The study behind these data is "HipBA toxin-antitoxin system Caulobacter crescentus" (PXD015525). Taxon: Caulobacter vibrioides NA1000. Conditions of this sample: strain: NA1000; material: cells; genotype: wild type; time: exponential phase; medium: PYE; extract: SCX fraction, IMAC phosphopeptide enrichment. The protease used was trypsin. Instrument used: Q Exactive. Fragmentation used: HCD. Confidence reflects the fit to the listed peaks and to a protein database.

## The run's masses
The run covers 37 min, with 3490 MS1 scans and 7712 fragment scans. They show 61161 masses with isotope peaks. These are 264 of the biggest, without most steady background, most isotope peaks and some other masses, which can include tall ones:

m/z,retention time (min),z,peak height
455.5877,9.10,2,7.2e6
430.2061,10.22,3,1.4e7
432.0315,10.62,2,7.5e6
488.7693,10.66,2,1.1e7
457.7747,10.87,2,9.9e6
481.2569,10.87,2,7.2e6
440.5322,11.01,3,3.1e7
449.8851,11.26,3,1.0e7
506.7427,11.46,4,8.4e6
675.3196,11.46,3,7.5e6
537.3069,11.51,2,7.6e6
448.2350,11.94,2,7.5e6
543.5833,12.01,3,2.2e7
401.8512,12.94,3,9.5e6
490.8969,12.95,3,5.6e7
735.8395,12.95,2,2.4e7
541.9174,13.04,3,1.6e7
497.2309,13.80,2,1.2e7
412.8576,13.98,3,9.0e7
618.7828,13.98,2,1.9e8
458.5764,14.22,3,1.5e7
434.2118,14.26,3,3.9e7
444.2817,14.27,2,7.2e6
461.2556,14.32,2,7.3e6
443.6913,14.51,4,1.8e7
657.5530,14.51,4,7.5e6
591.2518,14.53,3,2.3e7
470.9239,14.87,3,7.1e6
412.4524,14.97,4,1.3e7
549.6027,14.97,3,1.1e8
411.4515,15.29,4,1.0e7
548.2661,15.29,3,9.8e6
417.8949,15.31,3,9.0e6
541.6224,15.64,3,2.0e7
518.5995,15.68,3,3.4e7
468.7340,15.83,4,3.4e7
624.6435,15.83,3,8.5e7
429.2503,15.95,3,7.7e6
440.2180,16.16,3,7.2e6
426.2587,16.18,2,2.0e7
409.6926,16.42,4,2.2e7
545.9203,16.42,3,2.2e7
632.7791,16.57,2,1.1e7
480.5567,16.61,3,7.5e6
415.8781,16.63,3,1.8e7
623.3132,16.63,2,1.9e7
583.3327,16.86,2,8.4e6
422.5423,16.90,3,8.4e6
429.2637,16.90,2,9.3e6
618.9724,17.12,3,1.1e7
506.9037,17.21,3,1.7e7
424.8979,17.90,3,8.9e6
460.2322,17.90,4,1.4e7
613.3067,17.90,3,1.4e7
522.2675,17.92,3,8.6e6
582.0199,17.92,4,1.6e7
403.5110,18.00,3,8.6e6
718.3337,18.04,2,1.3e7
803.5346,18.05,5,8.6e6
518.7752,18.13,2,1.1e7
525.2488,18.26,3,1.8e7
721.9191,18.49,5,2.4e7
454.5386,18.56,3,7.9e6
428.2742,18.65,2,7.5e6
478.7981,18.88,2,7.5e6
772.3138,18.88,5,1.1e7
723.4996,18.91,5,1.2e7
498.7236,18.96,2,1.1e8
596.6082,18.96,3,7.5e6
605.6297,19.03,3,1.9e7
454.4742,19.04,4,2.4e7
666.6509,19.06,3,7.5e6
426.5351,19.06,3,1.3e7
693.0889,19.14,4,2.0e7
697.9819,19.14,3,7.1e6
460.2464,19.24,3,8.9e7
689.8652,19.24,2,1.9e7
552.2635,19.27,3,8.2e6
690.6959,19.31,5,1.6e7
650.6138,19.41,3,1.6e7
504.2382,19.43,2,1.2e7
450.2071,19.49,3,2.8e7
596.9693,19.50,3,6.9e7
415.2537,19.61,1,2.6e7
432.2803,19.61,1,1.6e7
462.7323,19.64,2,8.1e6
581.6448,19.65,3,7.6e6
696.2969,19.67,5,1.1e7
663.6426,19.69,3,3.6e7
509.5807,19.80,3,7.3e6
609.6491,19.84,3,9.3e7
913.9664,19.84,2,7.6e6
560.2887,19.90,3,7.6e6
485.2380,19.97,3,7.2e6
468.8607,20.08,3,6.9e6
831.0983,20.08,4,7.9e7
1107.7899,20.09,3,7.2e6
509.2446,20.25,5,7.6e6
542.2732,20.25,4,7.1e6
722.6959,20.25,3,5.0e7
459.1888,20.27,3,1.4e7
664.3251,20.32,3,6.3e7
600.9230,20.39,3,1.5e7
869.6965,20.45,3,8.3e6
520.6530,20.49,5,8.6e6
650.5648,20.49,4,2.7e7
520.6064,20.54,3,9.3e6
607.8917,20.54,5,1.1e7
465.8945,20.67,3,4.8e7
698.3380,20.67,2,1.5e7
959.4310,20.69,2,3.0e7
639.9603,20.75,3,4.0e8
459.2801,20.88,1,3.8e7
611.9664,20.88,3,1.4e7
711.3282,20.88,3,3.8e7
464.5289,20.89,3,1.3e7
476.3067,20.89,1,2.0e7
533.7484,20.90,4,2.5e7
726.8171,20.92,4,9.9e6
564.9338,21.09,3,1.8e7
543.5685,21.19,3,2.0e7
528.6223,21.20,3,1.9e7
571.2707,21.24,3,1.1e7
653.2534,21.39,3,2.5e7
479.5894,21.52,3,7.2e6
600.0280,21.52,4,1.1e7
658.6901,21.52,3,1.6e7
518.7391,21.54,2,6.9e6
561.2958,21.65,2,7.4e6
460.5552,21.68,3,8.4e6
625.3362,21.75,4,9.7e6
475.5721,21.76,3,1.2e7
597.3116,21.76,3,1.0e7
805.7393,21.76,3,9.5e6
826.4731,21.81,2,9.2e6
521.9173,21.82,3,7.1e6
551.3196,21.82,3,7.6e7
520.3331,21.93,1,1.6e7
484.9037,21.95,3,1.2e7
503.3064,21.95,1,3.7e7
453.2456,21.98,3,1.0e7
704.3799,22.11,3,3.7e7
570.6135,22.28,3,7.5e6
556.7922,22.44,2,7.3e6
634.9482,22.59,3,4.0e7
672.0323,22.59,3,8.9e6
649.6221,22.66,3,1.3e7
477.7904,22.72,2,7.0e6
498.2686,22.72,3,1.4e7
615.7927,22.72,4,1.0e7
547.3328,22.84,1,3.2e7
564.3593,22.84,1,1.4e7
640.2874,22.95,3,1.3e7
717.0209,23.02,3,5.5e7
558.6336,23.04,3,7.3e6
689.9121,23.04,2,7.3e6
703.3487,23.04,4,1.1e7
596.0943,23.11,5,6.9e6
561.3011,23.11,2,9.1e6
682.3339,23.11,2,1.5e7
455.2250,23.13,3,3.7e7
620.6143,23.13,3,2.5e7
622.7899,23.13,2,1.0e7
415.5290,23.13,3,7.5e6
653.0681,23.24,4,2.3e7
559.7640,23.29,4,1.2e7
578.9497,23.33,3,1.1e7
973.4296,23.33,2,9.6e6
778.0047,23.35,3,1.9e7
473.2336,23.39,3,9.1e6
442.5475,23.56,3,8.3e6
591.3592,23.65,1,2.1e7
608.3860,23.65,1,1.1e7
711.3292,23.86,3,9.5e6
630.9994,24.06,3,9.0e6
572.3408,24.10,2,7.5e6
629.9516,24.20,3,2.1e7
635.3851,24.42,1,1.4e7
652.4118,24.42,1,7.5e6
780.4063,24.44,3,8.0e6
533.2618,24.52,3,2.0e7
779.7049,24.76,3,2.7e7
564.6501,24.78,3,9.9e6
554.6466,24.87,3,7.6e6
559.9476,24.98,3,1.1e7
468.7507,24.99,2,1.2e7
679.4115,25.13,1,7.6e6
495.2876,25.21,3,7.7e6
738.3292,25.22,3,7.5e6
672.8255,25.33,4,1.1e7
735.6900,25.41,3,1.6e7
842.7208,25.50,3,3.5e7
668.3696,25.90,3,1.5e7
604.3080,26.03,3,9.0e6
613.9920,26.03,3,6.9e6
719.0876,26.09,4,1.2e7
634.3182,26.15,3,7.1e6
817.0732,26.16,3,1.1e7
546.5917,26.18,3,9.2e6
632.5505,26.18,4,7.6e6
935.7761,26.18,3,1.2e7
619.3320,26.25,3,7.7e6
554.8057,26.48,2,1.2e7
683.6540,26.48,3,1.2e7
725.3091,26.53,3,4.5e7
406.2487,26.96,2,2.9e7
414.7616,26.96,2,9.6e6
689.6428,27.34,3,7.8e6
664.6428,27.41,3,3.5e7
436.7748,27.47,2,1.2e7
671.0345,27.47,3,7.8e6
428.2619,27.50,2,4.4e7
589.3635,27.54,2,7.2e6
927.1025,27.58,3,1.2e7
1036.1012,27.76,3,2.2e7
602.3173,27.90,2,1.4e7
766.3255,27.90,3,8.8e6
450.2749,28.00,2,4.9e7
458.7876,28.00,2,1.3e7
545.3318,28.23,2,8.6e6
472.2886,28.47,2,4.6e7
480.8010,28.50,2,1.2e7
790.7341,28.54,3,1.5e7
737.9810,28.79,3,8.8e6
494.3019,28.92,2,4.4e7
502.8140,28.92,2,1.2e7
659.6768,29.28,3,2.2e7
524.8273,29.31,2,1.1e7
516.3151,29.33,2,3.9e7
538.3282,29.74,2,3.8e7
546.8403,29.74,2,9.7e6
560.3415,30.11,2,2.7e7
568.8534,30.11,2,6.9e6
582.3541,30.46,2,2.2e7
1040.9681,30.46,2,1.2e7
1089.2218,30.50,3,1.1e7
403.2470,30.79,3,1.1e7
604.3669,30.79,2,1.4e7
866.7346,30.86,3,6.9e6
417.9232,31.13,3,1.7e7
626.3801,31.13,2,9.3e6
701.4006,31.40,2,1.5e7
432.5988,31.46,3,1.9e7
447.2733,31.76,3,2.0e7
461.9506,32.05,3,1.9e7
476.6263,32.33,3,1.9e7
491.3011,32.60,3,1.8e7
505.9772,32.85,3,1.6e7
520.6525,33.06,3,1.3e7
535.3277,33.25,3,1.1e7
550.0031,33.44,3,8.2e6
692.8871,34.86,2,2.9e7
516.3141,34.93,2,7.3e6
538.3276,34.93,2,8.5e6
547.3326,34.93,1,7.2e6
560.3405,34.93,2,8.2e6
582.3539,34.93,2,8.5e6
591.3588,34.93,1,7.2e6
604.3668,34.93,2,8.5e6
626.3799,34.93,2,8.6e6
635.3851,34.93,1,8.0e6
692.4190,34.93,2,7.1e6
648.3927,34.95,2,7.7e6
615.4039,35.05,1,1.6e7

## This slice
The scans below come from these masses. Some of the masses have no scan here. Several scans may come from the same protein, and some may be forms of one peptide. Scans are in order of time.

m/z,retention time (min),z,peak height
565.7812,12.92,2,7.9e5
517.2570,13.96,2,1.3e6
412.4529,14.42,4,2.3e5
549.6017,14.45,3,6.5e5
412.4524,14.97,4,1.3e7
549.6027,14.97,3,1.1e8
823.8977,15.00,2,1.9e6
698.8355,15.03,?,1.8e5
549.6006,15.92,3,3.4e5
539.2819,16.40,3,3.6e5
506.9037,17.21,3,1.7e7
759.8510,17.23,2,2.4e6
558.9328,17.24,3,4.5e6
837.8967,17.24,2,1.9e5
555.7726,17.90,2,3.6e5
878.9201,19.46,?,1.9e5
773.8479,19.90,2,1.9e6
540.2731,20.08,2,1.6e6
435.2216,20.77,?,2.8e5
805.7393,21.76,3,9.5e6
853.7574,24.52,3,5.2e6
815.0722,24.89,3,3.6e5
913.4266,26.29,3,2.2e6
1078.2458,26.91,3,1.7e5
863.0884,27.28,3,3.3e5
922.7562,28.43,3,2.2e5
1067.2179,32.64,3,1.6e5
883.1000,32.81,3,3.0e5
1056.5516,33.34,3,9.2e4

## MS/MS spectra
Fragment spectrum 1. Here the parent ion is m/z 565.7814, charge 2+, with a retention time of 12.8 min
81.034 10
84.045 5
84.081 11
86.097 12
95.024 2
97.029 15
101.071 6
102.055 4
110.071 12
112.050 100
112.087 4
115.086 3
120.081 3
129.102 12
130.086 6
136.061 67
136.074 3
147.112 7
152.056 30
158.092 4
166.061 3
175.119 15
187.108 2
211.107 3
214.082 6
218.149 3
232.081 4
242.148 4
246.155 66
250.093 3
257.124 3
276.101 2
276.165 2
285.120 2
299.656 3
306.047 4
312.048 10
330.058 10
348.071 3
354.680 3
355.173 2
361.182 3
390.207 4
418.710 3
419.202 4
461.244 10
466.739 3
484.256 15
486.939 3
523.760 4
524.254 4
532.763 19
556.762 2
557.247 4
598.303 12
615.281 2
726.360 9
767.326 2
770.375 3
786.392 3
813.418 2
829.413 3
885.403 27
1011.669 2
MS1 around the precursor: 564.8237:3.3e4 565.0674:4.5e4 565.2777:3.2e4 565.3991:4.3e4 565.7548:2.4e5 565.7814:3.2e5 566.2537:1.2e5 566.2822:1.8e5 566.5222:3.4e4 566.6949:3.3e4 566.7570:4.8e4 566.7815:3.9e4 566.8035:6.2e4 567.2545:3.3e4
Explained peaks:
m/z 175.119: y(1)+
m/z 246.155: y(2)+
m/z 361.182: y(3)+
m/z 214.082: b(2)+
m/z 285.120: b(3)+
m/z 770.375: b(7)+
m/z 885.403: b(8)+
m/z 158.092: y(1)-NH3+
m/z 615.281: y(5)-NH3+
m/z 829.413: y(7)-NH3+
m/z 257.124: a(3)+
m/z 84.045: imm(Q-NH3)
m/z 86.097: imm(L/I)
m/z 101.071: imm(Q)
m/z 112.087: imm(R-NH3)
Top hit: [+27.9949]-QGATIRDDAR, probability 90%

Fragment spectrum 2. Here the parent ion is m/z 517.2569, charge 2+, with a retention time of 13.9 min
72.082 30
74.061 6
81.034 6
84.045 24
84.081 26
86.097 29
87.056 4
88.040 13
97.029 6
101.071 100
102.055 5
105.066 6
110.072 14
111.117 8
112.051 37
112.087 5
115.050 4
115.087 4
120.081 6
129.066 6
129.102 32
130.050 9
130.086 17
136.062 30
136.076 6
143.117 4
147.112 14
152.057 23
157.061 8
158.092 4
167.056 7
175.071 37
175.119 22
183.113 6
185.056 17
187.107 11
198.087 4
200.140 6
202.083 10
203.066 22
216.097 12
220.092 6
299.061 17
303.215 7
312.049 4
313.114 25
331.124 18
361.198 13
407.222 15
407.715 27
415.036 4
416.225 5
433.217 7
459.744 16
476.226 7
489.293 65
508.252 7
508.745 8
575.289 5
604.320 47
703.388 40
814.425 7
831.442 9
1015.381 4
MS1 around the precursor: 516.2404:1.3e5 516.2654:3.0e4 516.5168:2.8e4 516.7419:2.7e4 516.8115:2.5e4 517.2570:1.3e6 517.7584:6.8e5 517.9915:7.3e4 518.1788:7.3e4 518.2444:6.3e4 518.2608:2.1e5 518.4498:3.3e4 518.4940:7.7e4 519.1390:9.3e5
Explained peaks:
m/z 147.112: y(1)+
m/z 303.215: y(2)+
m/z 489.293: y(3)+
m/z 604.320: y(4)+
m/z 703.388: y(5)+
m/z 831.442: y(6)+
m/z 416.225: y(6)++
m/z 459.744: y(7)++
m/z 203.066: b(2)+
m/z 331.124: b(3)+
m/z 129.102: y(1)-H2O+
m/z 130.086: y(1)-NH3+
m/z 814.425: y(6)-NH3+
m/z 407.222: y(6)-H2O++
m/z 407.715: y(6)-NH3++
m/z 185.056: b(2)-H2O+
m/z 313.114: b(3)-H2O+
m/z 88.040: a(1)+
m/z 175.071: a(2)+
m/z 508.252: parent-H2O++
m/z 508.745: parent-NH3++
m/z 198.087: int(SQ-H2O)
m/z 216.097: int(SQ)
m/z 72.082: imm(V)
m/z 84.045: imm(Q-NH3)
m/z 84.081: imm(K-NH3)
m/z 101.071: imm(Q)
m/z 112.087: imm(R-NH3)
Top hit: DSQVDWRK, probability 99%

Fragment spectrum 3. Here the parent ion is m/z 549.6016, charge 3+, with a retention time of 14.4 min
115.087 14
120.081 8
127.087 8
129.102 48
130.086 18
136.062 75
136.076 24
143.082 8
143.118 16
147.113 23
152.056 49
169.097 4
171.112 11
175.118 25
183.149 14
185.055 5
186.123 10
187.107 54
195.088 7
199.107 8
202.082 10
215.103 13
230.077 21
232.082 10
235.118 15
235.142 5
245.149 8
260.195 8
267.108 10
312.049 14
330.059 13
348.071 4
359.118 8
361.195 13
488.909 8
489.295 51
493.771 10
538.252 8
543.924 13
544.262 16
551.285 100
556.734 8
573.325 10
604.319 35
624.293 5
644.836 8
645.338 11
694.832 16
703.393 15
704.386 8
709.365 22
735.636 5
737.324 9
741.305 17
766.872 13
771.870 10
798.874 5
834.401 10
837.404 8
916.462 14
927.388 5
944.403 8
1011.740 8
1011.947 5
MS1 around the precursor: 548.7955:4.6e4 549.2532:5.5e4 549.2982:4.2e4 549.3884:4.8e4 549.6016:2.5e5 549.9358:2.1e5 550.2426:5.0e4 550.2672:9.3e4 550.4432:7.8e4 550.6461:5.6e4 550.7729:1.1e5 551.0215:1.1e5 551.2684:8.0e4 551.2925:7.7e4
Compared with scan 2, the neutral mass is about 613.28 Da heavier. The peaks in common include scan 2's y(1)+, y(3)+, y(4)+ and y(5)+. Shifted by that mass: scan 2's b(3)+ to 944.403 (b(8)+ here).
Explained peaks:
m/z 147.113: y(1)+
m/z 489.295: y(3)+
m/z 245.149: y(3)++
m/z 604.319: y(4)+
m/z 703.393: y(5)+
m/z 644.836: y(10)++
m/z 709.365: y(11)++
m/z 766.872: y(12)++
m/z 230.077: b(2)+
m/z 359.118: b(3)+
m/z 944.403: b(8)+
m/z 129.102: y(1)-H2O+
m/z 130.086: y(1)-NH3+
m/z 927.388: b(8)-NH3+
m/z 202.082: a(2)+
m/z 543.924: parent-NH3+++
m/z 544.262: parent-NH3+++ iso1
m/z 645.338: y(10)++ iso1
Top hit: NDEVRDSQVDWRK, probability 99%

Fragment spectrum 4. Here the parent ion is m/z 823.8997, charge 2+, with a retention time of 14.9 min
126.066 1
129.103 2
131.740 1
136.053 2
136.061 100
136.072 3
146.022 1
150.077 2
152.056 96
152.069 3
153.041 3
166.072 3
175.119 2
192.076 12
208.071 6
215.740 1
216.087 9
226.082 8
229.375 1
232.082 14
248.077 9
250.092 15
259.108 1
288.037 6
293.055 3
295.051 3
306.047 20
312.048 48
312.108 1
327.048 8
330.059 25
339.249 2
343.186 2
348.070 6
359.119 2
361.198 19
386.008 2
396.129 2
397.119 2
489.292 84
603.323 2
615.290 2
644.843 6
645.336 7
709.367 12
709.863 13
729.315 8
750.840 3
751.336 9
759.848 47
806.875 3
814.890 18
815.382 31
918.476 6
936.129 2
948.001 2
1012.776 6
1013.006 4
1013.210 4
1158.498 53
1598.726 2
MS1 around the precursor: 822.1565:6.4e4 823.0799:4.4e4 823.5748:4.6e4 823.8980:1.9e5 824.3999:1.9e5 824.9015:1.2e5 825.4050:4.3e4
The same neutral mass as scan 3, in a different charge state. The peaks in common include that scan's b(3)+, y(3)+, y(10)++ and y(11)++.
Explained peaks:
m/z 489.292: y(3)+
m/z 918.476: y(7)+
m/z 644.843: y(10)++
m/z 709.367: y(11)++
m/z 359.119: b(3)+
m/z 729.315: b(6)+
m/z 1158.498: b(10)+
m/z 750.840: b(12)++
m/z 129.103: y(1)-H2O+
m/z 814.890: parent-H2O++
m/z 815.382: parent-NH3++
m/z 709.863: y(11)++ iso1
Top hit: NDEVRDSQVDWRK, probability 90%

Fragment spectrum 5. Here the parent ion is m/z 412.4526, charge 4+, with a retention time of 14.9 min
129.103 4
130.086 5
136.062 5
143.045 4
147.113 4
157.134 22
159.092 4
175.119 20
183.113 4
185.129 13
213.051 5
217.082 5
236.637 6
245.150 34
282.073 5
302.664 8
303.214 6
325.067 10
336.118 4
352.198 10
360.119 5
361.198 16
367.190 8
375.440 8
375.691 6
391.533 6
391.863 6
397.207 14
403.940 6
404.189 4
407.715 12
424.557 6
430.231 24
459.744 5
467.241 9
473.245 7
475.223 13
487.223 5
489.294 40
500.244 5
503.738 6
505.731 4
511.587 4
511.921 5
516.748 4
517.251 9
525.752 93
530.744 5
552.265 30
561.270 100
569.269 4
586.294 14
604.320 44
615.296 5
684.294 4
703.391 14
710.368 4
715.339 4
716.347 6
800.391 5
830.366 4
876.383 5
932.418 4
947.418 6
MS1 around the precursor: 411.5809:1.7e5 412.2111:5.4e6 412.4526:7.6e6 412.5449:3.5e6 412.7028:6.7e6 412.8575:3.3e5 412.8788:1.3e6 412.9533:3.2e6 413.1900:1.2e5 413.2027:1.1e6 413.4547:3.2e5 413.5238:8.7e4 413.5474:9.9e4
The same neutral mass as scan 3, in a different charge state. Recurring here: that scan's y(1)+, y(3)+, y(3)++, y(4)+ and y(5)+.
Explained peaks:
m/z 147.113: y(1)+
m/z 303.214: y(2)+
m/z 489.294: y(3)+
m/z 245.150: y(3)++
m/z 604.320: y(4)+
m/z 302.664: y(4)++
m/z 703.391: y(5)+
m/z 352.198: y(5)++
m/z 459.744: y(7)++
m/z 517.251: y(8)++
m/z 397.207: y(9)+++
m/z 430.231: y(10)+++
m/z 473.245: y(11)+++
m/z 511.587: y(12)+++
m/z 129.103: y(1)-H2O+
m/z 130.086: y(1)-NH3+
m/z 236.637: y(3)-NH3++
m/z 407.715: y(6)-NH3++
m/z 213.051: b(2)-NH3+
m/z 487.223: int(RDSQ)
m/z 500.244: int(DEVR)
m/z 159.092: imm(W)
m/z 511.921: y(12)+++ iso1
Top hit: NDEVRDSQVDWRK, probability 99%

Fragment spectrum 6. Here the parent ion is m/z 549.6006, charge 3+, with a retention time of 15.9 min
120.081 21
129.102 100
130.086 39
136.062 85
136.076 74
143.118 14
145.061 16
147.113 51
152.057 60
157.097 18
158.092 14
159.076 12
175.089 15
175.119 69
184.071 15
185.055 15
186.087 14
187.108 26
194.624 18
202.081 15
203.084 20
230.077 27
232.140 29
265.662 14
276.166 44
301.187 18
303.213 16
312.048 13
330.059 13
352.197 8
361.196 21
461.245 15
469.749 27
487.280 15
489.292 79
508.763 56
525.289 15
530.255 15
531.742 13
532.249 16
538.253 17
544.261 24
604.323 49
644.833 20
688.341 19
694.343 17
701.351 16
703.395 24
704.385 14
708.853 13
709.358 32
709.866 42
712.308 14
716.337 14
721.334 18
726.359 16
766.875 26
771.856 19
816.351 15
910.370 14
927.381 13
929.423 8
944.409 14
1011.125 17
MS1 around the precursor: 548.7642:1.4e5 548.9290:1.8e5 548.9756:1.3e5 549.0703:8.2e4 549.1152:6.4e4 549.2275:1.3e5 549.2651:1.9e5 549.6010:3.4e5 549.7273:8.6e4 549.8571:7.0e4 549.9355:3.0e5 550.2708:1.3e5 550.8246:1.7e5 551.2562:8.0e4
Same neutral mass as scan 5, at another charge. Shared peaks include that scan's y(1)+, y(2)+, y(3)+, y(4)+, y(5)+ and y(5)++.
Explained peaks:
m/z 147.113: y(1)+
m/z 303.213: y(2)+
m/z 489.292: y(3)+
m/z 604.323: y(4)+
m/z 703.395: y(5)+
m/z 352.197: y(5)++
m/z 644.833: y(10)++
m/z 709.358: y(11)++
m/z 766.875: y(12)++
m/z 230.077: b(2)+
m/z 816.351: b(7)+
m/z 944.409: b(8)+
m/z 129.102: y(1)-H2O+
m/z 130.086: y(1)-NH3+
m/z 927.381: b(8)-NH3+
m/z 202.081: a(2)+
Top hit: NDEVRDSQVDWRK, probability 99%

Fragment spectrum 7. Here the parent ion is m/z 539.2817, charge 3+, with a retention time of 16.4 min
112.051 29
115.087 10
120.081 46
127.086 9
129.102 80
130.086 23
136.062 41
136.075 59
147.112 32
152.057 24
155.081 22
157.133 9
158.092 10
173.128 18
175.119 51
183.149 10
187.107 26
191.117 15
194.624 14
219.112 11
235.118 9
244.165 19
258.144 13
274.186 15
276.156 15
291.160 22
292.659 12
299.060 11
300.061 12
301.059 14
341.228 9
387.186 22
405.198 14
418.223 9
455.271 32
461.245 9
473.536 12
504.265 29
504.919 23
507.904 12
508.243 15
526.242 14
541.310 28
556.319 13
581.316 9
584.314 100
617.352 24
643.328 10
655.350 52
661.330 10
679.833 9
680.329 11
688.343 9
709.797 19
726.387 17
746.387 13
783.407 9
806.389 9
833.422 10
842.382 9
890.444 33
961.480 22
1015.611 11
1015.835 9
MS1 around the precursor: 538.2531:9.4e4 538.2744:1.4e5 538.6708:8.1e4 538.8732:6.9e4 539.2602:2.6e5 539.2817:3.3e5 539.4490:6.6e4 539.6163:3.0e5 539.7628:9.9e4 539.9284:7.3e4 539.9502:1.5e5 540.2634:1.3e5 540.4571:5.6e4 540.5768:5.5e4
Explained peaks:
m/z 147.112: y(1)+
m/z 276.156: y(2)+
m/z 405.198: y(3)+
m/z 504.265: y(4)+
m/z 617.352: y(5)+
m/z 746.387: y(6)+
m/z 833.422: y(7)+
m/z 890.444: y(8)+
m/z 961.480: y(9)+
m/z 341.228: b(3)+
m/z 455.271: b(4)+
m/z 584.314: b(5)+
m/z 292.659: b(5)++
m/z 655.350: b(6)+
m/z 726.387: b(7)+
m/z 783.407: b(8)+
m/z 129.102: y(1)-H2O+
m/z 130.086: y(1)-NH3+
m/z 258.144: y(2)-H2O+
m/z 387.186: y(3)-H2O+
m/z 556.319: a(5)+
Top hit: RAINEAAGSEIVEEK, probability 99%

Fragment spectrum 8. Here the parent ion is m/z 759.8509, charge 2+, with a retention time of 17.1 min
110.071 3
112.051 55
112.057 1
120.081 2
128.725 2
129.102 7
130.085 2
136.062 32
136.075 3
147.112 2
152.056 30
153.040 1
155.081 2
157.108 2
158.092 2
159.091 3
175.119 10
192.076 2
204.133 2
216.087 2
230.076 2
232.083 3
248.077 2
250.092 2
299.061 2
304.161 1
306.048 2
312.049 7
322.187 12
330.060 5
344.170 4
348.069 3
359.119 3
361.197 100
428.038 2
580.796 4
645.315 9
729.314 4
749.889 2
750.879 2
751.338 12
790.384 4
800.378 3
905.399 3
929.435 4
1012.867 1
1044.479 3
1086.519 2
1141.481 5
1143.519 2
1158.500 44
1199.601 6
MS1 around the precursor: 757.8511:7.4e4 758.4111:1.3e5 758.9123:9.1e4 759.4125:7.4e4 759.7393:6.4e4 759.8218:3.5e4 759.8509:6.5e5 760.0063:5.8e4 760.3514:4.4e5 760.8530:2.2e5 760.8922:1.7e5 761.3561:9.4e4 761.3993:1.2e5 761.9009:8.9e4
Against scan 6, this peptide measures about 128.09 Da lighter. Shared peaks include scan 6's b(2)+. Moved by the same mass, divided by the ion's charge: scan 6's y(2)+ to 175.119 (y(1)+ here), y(3)+ to 361.197 (y(2)+ here), y(10)++ to 580.796 (y(9)++ here), y(11)++ to 645.315 (y(10)++ here).
Explained peaks:
m/z 175.119: y(1)+
m/z 361.197: y(2)+
m/z 790.384: y(6)+
m/z 580.796: y(9)++
m/z 645.315: y(10)++
m/z 230.076: b(2)+
m/z 359.119: b(3)+
m/z 729.314: b(6)+
m/z 1158.500: b(10)+
m/z 157.108: y(1)-H2O+
m/z 158.092: y(1)-NH3+
m/z 344.170: y(2)-NH3+
m/z 1044.479: y(8)-NH3+
m/z 1141.481: b(10)-NH3+
m/z 751.338: parent-NH3++
m/z 159.091: imm(W)
Top hit: NDEVRDSQVDWR, probability 99%

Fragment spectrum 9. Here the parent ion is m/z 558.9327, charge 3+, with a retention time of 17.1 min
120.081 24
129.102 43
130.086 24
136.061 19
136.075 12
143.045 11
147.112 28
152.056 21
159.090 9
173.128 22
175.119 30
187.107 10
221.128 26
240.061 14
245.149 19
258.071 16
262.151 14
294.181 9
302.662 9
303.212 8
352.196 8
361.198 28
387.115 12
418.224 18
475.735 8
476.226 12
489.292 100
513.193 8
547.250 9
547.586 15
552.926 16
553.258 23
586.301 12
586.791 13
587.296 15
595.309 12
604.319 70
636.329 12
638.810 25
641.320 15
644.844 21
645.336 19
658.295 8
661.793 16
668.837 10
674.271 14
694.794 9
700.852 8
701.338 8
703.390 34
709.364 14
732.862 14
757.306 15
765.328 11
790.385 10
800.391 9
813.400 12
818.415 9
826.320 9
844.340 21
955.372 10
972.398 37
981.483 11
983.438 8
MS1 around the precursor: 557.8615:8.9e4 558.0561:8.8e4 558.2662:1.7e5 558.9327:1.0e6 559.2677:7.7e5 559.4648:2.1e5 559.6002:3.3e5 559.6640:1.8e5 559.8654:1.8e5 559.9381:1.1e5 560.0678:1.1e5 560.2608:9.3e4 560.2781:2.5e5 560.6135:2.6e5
Against scan 4, this peptide measures about 27.99 Da heavier. Recurring here: that scan's y(3)+, y(10)++ and y(11)++. Moved by the same mass: scan 4's b(3)+ to 387.115, b(6)+ to 757.306.
Explained peaks:
m/z 147.112: y(1)+
m/z 303.212: y(2)+
m/z 489.292: y(3)+
m/z 245.149: y(3)++
m/z 604.319: y(4)+
m/z 302.662: y(4)++
m/z 703.390: y(5)+
m/z 352.196: y(5)++
m/z 595.309: y(9)++
m/z 644.844: y(10)++
m/z 709.364: y(11)++
m/z 143.045: b(1)+
m/z 258.071: b(2)+
m/z 387.115: b(3)+
m/z 757.306: b(6)+
m/z 844.340: b(7)+
m/z 972.398: b(8)+
m/z 129.102: y(1)-H2O+
m/z 130.086: y(1)-NH3+
m/z 586.301: y(4)-H2O+
m/z 587.296: y(4)-NH3+
m/z 586.791: y(9)-NH3++
m/z 636.329: y(10)-NH3++
m/z 700.852: y(11)-NH3++
m/z 240.061: b(2)-H2O+
m/z 826.320: b(7)-H2O+
m/z 955.372: b(8)-NH3+
m/z 552.926: parent-H2O+++
m/z 553.258: parent-NH3+++
m/z 159.090: imm(W)
Top hit: [+27.9949]-NDEVRDSQVDWRK, probability 90%

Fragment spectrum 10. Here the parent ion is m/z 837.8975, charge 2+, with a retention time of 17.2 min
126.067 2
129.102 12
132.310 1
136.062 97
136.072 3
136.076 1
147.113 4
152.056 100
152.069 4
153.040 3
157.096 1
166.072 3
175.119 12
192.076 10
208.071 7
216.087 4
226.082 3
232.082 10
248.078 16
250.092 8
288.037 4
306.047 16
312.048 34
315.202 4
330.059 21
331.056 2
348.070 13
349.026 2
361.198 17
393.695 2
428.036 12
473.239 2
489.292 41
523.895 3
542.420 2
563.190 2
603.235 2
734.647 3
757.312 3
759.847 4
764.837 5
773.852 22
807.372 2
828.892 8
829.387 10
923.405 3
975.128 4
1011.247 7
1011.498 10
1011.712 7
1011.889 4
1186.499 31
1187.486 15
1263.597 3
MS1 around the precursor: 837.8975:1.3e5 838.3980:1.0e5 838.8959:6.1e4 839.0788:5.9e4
Explained peaks: nothing assigned
Top hit: not identified

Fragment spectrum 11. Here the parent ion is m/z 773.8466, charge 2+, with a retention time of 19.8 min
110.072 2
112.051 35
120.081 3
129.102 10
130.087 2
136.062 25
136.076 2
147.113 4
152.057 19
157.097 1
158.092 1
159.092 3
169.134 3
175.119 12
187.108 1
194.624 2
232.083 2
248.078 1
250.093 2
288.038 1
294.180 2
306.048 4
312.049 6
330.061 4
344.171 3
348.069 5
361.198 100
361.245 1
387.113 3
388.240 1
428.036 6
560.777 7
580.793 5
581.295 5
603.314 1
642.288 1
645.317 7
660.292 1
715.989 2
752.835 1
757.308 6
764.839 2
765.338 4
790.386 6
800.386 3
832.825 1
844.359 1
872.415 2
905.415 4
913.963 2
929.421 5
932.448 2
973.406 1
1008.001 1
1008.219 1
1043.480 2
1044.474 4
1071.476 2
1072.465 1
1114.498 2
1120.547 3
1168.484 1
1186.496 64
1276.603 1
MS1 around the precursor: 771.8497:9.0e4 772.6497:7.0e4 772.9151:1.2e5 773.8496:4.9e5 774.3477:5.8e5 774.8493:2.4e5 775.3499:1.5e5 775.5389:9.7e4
Compared with scan 8, the neutral mass is about 27.99 Da heavier. The peaks in common include scan 8's y(1)+, y(2)+, y(6)+, y(9)++ and y(10)++. Shifted by that mass: that scan's b(3)+ to 387.113, b(6)+ to 757.308, b(10)+ to 1186.496.
Explained peaks:
m/z 175.119: y(1)+
m/z 361.198: y(2)+
m/z 790.386: y(6)+
m/z 905.415: y(7)+
m/z 580.793: y(9)++
m/z 645.317: y(10)++
m/z 387.113: b(3)+
m/z 642.288: b(5)+
m/z 757.308: b(6)+
m/z 844.359: b(7)+
m/z 1071.476: b(9)+
m/z 1186.496: b(10)+
m/z 158.092: y(1)-NH3+
m/z 344.171: y(2)-NH3+
m/z 1044.474: y(8)-NH3+
m/z 1168.484: b(10)-H2O+
m/z 1043.480: a(9)+
m/z 764.839: parent-H2O++
m/z 765.338: parent-NH3++
m/z 159.092: imm(W)
m/z 581.295: y(9)++ iso1
Top hit: [+27.9949]-NDEVRDSQVDWR, probability 85%; alternatively other, probability 15%

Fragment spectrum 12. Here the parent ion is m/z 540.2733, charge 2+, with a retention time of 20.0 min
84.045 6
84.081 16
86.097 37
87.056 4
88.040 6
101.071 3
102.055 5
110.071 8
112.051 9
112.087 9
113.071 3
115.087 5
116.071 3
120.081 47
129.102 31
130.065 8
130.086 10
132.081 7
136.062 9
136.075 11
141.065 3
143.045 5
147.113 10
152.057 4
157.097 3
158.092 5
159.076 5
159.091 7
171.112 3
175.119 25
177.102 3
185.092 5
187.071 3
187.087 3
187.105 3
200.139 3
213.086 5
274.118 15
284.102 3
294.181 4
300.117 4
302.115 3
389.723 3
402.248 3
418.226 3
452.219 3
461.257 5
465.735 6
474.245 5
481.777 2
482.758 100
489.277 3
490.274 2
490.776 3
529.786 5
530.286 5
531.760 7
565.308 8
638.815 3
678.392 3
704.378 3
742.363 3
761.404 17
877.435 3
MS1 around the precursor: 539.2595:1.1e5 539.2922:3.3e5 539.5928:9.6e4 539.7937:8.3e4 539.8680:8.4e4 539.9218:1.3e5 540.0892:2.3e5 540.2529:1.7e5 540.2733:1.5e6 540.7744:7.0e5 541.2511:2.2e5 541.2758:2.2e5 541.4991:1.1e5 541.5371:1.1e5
Explained peaks:
m/z 175.119: y(1)+
m/z 452.219: y(3)+
m/z 565.308: y(4)+
m/z 389.723: y(6)++
m/z 482.758: y(7)++
m/z 302.115: b(2)+
m/z 742.363: b(6)+
m/z 158.092: y(1)-NH3+
m/z 704.378: y(5)-NH3+
m/z 761.404: y(6)-NH3+
m/z 474.245: y(7)-NH3++
m/z 284.102: b(2)-H2O+
m/z 88.040: a(1)+
m/z 274.118: a(2)+
m/z 531.760: parent-NH3++
m/z 86.097: imm(L/I)
m/z 87.056: imm(N)
m/z 112.087: imm(R-NH3)
m/z 136.075: imm(Y)
m/z 159.091: imm(W)
Top hit: DWGRLNYR, probability 98%

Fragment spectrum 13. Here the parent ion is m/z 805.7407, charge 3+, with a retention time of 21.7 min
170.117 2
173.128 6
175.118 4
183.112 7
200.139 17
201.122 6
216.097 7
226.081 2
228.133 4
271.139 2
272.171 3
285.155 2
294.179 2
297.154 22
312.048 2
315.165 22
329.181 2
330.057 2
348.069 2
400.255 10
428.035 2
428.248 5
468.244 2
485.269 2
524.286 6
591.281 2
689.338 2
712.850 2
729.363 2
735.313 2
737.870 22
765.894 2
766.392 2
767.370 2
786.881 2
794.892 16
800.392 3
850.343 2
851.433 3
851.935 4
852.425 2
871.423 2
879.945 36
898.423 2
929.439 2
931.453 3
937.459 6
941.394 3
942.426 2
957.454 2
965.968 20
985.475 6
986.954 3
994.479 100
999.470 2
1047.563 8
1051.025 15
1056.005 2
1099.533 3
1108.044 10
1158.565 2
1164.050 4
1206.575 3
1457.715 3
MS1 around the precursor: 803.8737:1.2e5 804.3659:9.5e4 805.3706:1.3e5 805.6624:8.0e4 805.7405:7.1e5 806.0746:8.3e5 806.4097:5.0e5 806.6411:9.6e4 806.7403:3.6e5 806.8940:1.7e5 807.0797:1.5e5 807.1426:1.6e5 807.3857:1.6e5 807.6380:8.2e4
Explained peaks:
m/z 175.118: y(1)+
m/z 272.171: y(2)+
m/z 1047.563: y(9)+
m/z 524.286: y(9)++
m/z 689.338: y(12)++
m/z 737.870: y(13)++
m/z 794.892: y(14)++
m/z 851.433: y(15)++
m/z 879.945: y(16)++
m/z 937.459: y(17)++
m/z 965.968: y(18)++
m/z 994.479: y(19)++
m/z 1051.025: y(20)++
m/z 1108.044: y(21)++
m/z 1158.565: y(22)++
m/z 201.122: b(2)+
m/z 315.165: b(3)+
m/z 428.248: b(4)+
m/z 485.269: b(5)+
m/z 1457.715: y(13)-NH3+
m/z 729.363: y(13)-NH3++
m/z 871.423: y(16)-NH3++
m/z 957.454: y(18)-NH3++
m/z 985.475: y(19)-H2O++
m/z 1099.533: y(21)-NH3++
m/z 183.112: b(2)-H2O+
m/z 297.154: b(3)-H2O+
m/z 468.244: b(5)-NH3+
m/z 173.128: a(2)+
m/z 400.255: a(4)+
m/z 200.139: int(NI-CO)
m/z 216.097: int(TN)
m/z 228.133: int(NI)
m/z 285.155: int(NIG)
m/z 329.181: int(TNI)
m/z 851.935: y(15)++ iso1
Top hit: VTNIGGDGLNPNTDFSQGSRLPR, probability 99%

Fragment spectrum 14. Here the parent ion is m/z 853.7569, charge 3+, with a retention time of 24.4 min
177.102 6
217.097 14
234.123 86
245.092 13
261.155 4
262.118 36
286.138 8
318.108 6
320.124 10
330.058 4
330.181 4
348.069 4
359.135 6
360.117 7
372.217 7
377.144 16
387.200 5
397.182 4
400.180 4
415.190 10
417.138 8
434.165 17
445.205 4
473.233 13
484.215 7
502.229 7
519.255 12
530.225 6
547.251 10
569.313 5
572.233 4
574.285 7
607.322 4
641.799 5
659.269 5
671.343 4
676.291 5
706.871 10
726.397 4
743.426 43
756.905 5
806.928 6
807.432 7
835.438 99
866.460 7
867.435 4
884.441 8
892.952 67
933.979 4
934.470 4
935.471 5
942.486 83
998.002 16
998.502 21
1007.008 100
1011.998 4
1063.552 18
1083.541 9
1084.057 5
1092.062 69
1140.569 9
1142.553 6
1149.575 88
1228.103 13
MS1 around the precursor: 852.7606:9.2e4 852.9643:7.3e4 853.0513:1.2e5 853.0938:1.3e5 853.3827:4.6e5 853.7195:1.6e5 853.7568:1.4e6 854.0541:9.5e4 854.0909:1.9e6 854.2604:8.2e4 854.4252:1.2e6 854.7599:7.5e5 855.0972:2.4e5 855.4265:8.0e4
Explained peaks:
m/z 743.426: y(6)+
m/z 372.217: y(6)++
m/z 607.322: y(10)++
m/z 706.871: y(12)++
m/z 806.928: y(14)++
m/z 835.438: y(15)++
m/z 892.952: y(16)++
m/z 942.486: y(17)++
m/z 1007.008: y(18)++
m/z 1063.552: y(19)++
m/z 1092.062: y(20)++
m/z 1149.575: y(21)++
m/z 262.118: b(2)+
m/z 377.144: b(3)+
m/z 434.165: b(4)+
m/z 547.251: b(5)+
m/z 676.291: b(6)+
m/z 726.397: y(6)-NH3+
m/z 884.441: y(16)-NH3++
m/z 933.979: y(17)-NH3++
m/z 998.002: y(18)-H2O++
m/z 998.502: y(18)-NH3++
m/z 1140.569: y(21)-H2O++
m/z 245.092: b(2)-NH3+
m/z 359.135: b(3)-H2O+
m/z 360.117: b(3)-NH3+
m/z 417.138: b(4)-NH3+
m/z 530.225: b(5)-NH3+
m/z 659.269: b(6)-NH3+
m/z 234.123: a(2)+
m/z 519.255: a(5)+
m/z 286.138: int(DGL)
m/z 320.124: int(FDG)
m/z 807.432: y(14)++ iso1
Top hit: NFDGLEVDGTVAQINQDGQLNRR, probability 99%

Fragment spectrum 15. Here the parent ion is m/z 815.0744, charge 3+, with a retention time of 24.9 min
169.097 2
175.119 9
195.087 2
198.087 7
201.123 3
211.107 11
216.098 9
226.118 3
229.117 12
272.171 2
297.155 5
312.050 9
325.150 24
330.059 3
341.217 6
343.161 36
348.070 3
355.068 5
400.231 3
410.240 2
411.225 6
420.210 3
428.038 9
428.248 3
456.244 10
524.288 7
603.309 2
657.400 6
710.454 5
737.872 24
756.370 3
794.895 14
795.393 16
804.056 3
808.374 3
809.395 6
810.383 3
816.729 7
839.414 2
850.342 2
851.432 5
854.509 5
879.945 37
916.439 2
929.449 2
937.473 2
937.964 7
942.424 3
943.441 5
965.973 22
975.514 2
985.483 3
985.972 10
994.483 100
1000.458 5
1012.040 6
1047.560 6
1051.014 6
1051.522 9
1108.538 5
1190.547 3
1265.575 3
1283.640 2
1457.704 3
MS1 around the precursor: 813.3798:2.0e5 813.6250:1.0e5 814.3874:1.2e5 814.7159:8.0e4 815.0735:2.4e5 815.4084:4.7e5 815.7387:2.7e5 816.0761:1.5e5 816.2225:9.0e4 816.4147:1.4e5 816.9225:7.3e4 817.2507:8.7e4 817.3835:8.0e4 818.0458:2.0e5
Relative to scan 13, the neutral mass is about 28.00 Da heavier. The peaks in common include scan 13's y(13)++, y(14)++, y(15)++, y(16)++, y(17)++, y(18)++, y(19)++ and y(20)++. Moved by the same mass: that scan's b(2)+ to 229.117, b(3)+ to 343.161, b(4)+ to 456.244.
Explained peaks:
m/z 175.119: y(1)+
m/z 272.171: y(2)+
m/z 1047.560: y(9)+
m/z 524.288: y(9)++
m/z 737.872: y(13)++
m/z 794.895: y(14)++
m/z 851.432: y(15)++
m/z 879.945: y(16)++
m/z 937.473: y(17)++
m/z 965.973: y(18)++
m/z 994.483: y(19)++
m/z 1051.014: y(20)++
m/z 229.117: b(2)+
m/z 343.161: b(3)+
m/z 456.244: b(4)+
m/z 1457.704: y(13)-NH3+
m/z 985.483: y(19)-H2O++
m/z 985.972: y(19)-NH3++
m/z 211.107: b(2)-H2O+
m/z 325.150: b(3)-H2O+
m/z 201.123: a(2)+
m/z 428.248: a(4)+
m/z 809.395: parent-NH3+++
m/z 198.087: int(TN-H2O)
m/z 216.098: int(TN)
m/z 795.393: y(14)++ iso1
m/z 1051.522: y(20)++ iso1
Top hit: [+27.9949]-VTNIGGDGLNPNTDFSQGSRLPR, probability 90%

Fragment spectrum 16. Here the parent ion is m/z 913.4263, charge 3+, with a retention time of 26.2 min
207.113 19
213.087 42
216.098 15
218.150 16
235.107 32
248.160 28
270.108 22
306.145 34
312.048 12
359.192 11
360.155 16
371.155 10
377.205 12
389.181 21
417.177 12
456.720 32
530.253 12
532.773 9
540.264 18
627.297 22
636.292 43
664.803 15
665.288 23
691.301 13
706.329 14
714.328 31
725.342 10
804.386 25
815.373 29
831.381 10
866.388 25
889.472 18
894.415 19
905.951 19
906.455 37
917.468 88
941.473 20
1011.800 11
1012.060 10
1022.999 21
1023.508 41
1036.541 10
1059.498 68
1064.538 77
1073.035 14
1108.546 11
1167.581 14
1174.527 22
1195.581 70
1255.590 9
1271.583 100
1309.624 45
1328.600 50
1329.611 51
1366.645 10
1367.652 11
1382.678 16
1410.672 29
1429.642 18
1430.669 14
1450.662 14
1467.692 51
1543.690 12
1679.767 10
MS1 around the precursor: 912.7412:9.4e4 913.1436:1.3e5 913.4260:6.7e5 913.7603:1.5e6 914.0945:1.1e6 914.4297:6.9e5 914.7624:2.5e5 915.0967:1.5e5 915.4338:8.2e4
Explained peaks:
m/z 248.160: y(2)+
m/z 377.205: y(3)+
m/z 540.264: y(4)+
m/z 627.297: y(5)+
m/z 714.328: y(6)+
m/z 815.373: y(7)+
m/z 456.720: y(8)++
m/z 1059.498: y(9)+
m/z 530.253: y(9)++
m/z 1174.527: y(10)+
m/z 1271.583: y(11)+
m/z 636.292: y(11)++
m/z 1328.600: y(12)+
m/z 664.803: y(12)++
m/z 1429.642: y(13)+
m/z 1543.690: y(14)+
m/z 691.301: b(7)+
m/z 804.386: b(8)+
m/z 917.468: b(9)+
m/z 1064.538: b(10)+
m/z 532.773: b(10)++
m/z 1195.581: b(11)+
m/z 1309.624: b(12)+
m/z 1410.672: b(13)+
m/z 1467.692: b(14)+
m/z 1679.767: b(16)+
m/z 359.192: y(3)-H2O+
m/z 894.415: y(8)-H2O+
m/z 706.329: y(13)-H2O++
m/z 1450.662: b(14)-NH3+
m/z 725.342: b(14)-H2O++
m/z 831.381: b(16)-H2O++
m/z 889.472: a(9)+
m/z 1036.541: a(10)+
m/z 1167.581: a(11)+
m/z 1382.678: a(13)+
m/z 213.087: int(PD)
m/z 216.098: int(NT)
m/z 270.108: int(GPD)
m/z 360.155: int(PDF)
m/z 371.155: int(TGPD)
m/z 417.177: int(GPDF)
m/z 1329.611: y(12)+ iso1
Top hit: SSSTGDRILFMNTGPDFPTSSYETK, probability 99%

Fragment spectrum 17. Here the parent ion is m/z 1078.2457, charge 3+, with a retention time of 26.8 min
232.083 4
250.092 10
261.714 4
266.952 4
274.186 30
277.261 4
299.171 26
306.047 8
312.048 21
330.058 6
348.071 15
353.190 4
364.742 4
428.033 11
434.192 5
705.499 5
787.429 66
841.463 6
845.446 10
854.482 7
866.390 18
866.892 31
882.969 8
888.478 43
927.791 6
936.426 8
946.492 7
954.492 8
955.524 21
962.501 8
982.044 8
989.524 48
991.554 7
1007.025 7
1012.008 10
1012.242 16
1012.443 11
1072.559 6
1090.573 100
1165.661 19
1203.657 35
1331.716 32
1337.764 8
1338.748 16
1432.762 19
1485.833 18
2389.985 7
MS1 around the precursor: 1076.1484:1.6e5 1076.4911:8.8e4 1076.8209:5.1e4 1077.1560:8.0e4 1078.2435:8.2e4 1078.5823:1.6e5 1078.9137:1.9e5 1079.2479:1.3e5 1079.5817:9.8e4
Explained peaks:
m/z 274.186: y(2)+
m/z 787.429: y(7)+
m/z 888.478: y(8)+
m/z 989.524: y(9)+
m/z 1090.573: y(10)+
m/z 1203.657: y(11)+
m/z 1331.716: y(13)+
m/z 1432.762: y(14)+
m/z 299.171: b(3)+
m/z 854.482: b(8)+
m/z 955.524: b(9)+
m/z 1165.661: b(11)+
m/z 1007.025: b(20)-NH3++
m/z 1072.559: parent-NH3+++
Top hit: NAILANTRTPITAFNTTTGAITTTPTISDVR, probability 90%

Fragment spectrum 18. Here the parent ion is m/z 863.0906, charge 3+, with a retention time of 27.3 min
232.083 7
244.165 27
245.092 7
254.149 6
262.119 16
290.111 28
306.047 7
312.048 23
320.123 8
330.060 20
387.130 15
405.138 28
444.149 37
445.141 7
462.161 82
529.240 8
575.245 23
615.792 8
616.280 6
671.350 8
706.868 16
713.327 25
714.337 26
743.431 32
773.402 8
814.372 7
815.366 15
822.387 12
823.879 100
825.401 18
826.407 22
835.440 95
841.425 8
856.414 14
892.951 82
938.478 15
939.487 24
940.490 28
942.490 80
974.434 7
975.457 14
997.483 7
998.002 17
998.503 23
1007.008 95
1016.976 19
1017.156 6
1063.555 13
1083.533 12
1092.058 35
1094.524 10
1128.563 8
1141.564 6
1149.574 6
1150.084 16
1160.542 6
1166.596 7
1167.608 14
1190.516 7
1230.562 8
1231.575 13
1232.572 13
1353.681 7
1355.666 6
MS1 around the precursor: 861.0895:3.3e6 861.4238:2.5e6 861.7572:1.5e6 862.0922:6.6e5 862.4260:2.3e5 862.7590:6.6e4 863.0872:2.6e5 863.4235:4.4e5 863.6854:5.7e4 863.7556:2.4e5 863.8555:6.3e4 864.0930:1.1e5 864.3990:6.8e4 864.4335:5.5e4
Explained peaks:
m/z 743.431: y(6)+
m/z 671.350: y(11)++
m/z 706.868: y(12)++
m/z 835.440: y(15)++
m/z 892.951: y(16)++
m/z 942.490: y(17)++
m/z 1007.008: y(18)++
m/z 1063.555: y(19)++
m/z 1092.058: y(20)++
m/z 1149.574: y(21)++
m/z 290.111: b(2)+
m/z 405.138: b(3)+
m/z 462.161: b(4)+
m/z 575.245: b(5)+
m/z 841.425: y(7)-NH3+
m/z 1083.533: y(9)-NH3+
m/z 998.002: y(18)-H2O++
m/z 998.503: y(18)-NH3++
m/z 387.130: b(3)-H2O+
m/z 444.149: b(4)-H2O+
m/z 445.141: b(4)-NH3+
m/z 262.119: a(2)+
m/z 320.123: int(FDG)
m/z 1150.084: y(21)++ iso1
Top hit: [+27.9949]-NFDGLEVDGTVAQINQDGQLNRR, probability 35%; alternatively other, probability 65%

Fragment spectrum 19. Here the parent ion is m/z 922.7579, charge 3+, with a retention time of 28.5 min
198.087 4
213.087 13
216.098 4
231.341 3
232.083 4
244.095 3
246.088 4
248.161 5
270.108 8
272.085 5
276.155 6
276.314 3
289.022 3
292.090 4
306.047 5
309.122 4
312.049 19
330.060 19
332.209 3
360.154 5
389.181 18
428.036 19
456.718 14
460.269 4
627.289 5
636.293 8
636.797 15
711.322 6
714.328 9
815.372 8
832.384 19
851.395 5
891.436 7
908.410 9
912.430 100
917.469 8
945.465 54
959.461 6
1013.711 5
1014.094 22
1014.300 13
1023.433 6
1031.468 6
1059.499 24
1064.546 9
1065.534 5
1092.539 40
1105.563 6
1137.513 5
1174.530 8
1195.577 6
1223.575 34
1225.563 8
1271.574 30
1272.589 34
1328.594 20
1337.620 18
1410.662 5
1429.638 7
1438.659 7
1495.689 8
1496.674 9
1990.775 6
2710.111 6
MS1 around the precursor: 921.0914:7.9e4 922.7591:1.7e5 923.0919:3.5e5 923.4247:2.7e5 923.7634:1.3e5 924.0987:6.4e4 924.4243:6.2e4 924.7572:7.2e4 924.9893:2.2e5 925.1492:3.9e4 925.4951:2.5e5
Relative to scan 16, the neutral mass is about 27.99 Da heavier. The peaks in common include scan 16's y(7)+, y(8)++, y(9)+, y(10)+, y(11)+, y(11)++, y(12)+ and y(13)+. Shifted by that mass: scan 16's b(8)+ to 832.384, b(9)+ to 945.465, b(10)+ to 1092.539, b(11)+ to 1223.575, b(12)+ to 1337.620.
Explained peaks:
m/z 248.161: y(2)+
m/z 627.289: y(5)+
m/z 714.328: y(6)+
m/z 815.372: y(7)+
m/z 912.430: y(8)+
m/z 456.718: y(8)++
m/z 1059.499: y(9)+
m/z 1174.530: y(10)+
m/z 1271.574: y(11)+
m/z 636.293: y(11)++
m/z 1328.594: y(12)+
m/z 1429.638: y(13)+
m/z 360.154: b(7)++
m/z 832.384: b(8)+
m/z 945.465: b(9)+
m/z 1092.539: b(10)+
m/z 1223.575: b(11)+
m/z 1337.620: b(12)+
m/z 1438.659: b(13)+
m/z 1495.689: b(14)+
m/z 272.085: b(3)-H2O+
m/z 711.322: b(13)-NH3++
m/z 917.469: a(9)+
m/z 1195.577: a(11)+
m/z 1410.662: a(13)+
m/z 198.087: int(NT-H2O)
m/z 213.087: int(PD)
m/z 216.098: int(NT)
m/z 270.108: int(GPD)
Top hit: [+27.9949]-SSSTGDRILFMNTGPDFPTSSYETK, probability 80%; alternatively other, probability 20%

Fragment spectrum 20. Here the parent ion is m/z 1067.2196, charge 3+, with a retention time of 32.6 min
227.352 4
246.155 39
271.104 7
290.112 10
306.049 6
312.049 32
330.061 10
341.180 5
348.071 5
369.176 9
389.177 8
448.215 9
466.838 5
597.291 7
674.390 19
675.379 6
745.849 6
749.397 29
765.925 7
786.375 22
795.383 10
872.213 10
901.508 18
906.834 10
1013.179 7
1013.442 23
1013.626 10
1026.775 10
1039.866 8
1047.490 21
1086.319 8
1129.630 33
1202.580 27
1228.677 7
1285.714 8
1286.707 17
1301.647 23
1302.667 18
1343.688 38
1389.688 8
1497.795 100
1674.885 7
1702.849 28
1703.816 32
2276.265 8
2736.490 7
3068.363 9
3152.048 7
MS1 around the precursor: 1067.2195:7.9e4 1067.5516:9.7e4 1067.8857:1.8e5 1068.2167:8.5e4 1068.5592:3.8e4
Explained peaks:
m/z 246.155: y(2)+
m/z 448.215: y(4)+
m/z 674.390: y(6)+
m/z 901.508: y(8)+
m/z 1129.630: y(10)+
m/z 1228.677: y(11)+
m/z 1285.714: y(12)+
m/z 1497.795: y(14)+
m/z 749.397: y(14)++
m/z 290.112: b(2)+
m/z 389.177: b(3)+
m/z 1202.580: b(10)+
m/z 1301.647: b(11)+
m/z 795.383: b(14)++
m/z 1702.849: b(15)+
m/z 786.375: b(14)-H2O++
m/z 369.176: int(PDGV)
m/z 597.291: int(PDGVLD)
Top hit: AW[+31.9898]VLLNRDSDVSNSLPDGVLDNILISDAR, probability 40%; alternatively other, probability 60%

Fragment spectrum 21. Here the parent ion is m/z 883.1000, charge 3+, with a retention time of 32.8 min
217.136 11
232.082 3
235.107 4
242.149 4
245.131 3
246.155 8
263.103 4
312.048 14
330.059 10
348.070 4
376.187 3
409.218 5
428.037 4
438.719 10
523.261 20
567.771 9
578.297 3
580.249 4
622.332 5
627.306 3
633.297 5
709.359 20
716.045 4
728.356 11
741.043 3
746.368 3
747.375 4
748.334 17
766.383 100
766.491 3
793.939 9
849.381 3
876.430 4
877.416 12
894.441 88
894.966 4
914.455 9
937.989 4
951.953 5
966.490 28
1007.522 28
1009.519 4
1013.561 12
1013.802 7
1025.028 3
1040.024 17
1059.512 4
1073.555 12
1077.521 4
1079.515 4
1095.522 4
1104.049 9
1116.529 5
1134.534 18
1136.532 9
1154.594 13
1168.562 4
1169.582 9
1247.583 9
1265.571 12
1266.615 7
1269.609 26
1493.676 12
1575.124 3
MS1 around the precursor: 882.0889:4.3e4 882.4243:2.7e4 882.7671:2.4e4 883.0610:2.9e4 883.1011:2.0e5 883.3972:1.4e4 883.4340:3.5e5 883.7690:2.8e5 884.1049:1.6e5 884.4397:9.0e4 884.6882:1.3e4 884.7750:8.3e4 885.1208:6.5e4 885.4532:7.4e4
Explained peaks:
m/z 246.155: y(2)+
m/z 409.218: y(3)+
m/z 523.261: y(4)+
m/z 622.332: y(5)+
m/z 709.359: y(6)+
m/z 766.383: y(7)+
m/z 894.441: y(8)+
m/z 1007.522: y(9)+
m/z 1154.594: y(10)+
m/z 1269.609: y(11)+
m/z 746.368: b(9)+
m/z 914.455: b(11)+
m/z 1077.521: b(12)+
m/z 1134.534: b(13)+
m/z 1265.571: b(14)+
m/z 1493.676: b(16)+
m/z 876.430: y(8)-H2O+
m/z 438.719: y(8)-H2O++
m/z 627.306: b(8)-H2O+
m/z 728.356: b(9)-H2O+
m/z 1059.512: b(12)-H2O+
m/z 1116.529: b(13)-H2O+
m/z 1247.583: b(14)-H2O+
m/z 877.416: parent-NH3+++
m/z 217.136: int(MI-CO)
m/z 235.107: int(AY)
m/z 242.149: int(IQ)
m/z 245.131: int(MI)
m/z 263.103: int(DF)
m/z 376.187: int(IDF)
Top hit: IGGTASGTTPAYGMIDFIQGSVNYAR, probability 99%

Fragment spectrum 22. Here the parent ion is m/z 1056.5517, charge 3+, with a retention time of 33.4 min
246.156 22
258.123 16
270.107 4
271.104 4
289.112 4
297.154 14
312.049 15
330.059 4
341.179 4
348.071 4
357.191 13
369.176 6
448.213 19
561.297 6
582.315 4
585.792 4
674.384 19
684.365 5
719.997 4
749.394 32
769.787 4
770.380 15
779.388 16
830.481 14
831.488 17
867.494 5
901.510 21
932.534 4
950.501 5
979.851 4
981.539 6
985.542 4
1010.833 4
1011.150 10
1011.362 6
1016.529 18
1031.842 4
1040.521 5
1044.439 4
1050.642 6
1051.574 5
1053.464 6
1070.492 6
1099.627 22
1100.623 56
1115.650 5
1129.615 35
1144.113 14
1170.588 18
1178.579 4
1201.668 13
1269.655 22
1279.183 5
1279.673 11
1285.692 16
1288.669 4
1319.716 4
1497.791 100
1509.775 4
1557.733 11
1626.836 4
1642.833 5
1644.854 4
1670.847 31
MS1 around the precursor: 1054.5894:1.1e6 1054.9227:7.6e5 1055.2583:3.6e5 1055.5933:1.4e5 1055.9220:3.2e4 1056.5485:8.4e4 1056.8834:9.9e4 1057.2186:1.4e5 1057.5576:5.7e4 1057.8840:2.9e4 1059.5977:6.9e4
Explained peaks:
m/z 246.156: y(2)+
m/z 448.213: y(4)+
m/z 561.297: y(5)+
m/z 674.384: y(6)+
m/z 901.510: y(8)+
m/z 1016.529: y(9)+
m/z 1129.615: y(10)+
m/z 1285.692: y(12)+
m/z 1497.791: y(14)+
m/z 749.394: y(14)++
m/z 258.123: b(2)+
m/z 357.191: b(3)+
m/z 1170.588: b(10)+
m/z 585.792: b(10)++
m/z 1269.655: b(11)+
m/z 779.388: b(14)++
m/z 1670.847: b(15)+
m/z 770.380: b(14)-H2O++
m/z 270.107: int(PDG)
m/z 271.104: int(SNS-H2O)
m/z 289.112: int(SNS)
m/z 369.176: int(PDGV)
Top hit: AWVLLNRDSDVSNSLPDGVLDNILISDAR, probability 99%

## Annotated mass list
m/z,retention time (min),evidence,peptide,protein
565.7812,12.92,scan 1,[+27.9949]-QGATIRDDAR,chvT
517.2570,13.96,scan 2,DSQVDWRK,chvT
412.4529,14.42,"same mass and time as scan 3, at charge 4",NDEVRDSQVDWRK,chvT
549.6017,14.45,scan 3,NDEVRDSQVDWRK,chvT
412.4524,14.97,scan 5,NDEVRDSQVDWRK,chvT
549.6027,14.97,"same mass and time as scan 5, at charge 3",NDEVRDSQVDWRK,chvT
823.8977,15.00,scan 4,NDEVRDSQVDWRK,chvT
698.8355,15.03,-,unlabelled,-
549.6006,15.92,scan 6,NDEVRDSQVDWRK,chvT
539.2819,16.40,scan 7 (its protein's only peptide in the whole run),RAINEAAGSEIVEEK,Uncharacterized protein (A0A0H3C938) (rests on one peptide)
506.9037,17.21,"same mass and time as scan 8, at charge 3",NDEVRDSQVDWR,chvT
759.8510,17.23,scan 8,NDEVRDSQVDWR,chvT
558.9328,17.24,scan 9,[+27.9949]-NDEVRDSQVDWRK,chvT
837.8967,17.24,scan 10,unlabelled,-
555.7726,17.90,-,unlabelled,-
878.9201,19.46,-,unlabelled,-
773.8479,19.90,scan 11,[+27.9949]-NDEVRDSQVDWR,chvT
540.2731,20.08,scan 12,DWGRLNYR,chvT
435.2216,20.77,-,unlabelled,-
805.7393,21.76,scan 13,VTNIGGDGLNPNTDFSQGSRLPR,chvT
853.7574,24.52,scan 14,NFDGLEVDGTVAQINQDGQLNRR,chvT
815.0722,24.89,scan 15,[+27.9949]-VTNIGGDGLNPNTDFSQGSRLPR,chvT
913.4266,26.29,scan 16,SSSTGDRILFMNTGPDFPTSSYETK,chvT
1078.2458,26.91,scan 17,NAILANTRTPITAFNTTTGAITTTPTISDVR,chvT
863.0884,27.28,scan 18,[+27.9949]-NFDGLEVDGTVAQINQDGQLNRR (only a guess),"chvT, if the peptide is right"
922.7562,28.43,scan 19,[+27.9949]-SSSTGDRILFMNTGPDFPTSSYETK (uncertain),"chvT, if the peptide is right"
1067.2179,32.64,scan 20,AW[+31.9898]VLLNRDSDVSNSLPDGVLDNILISDAR (only a guess),"chvT, if the peptide is right"
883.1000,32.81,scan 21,IGGTASGTTPAYGMIDFIQGSVNYAR,chvT
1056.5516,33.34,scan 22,AWVLLNRDSDVSNSLPDGVLDNILISDAR,chvT

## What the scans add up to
- Scans 1, 2, 3, 4, 5, 6, 8, 9, 11, 12, 13, 14, 15, 16, 17, 21 and 22: 11 peptides of TonB-dependent outer membrane receptor ChvT (chvT, A0A0H3CCA6). These scans cover residues 179-201, 226-238, 240-268, 345-367, 443-473, 567-576, 669-693, 892-917 and 940-947 of its 1093 residues. Scans 18, 19 and 20 may belong here too.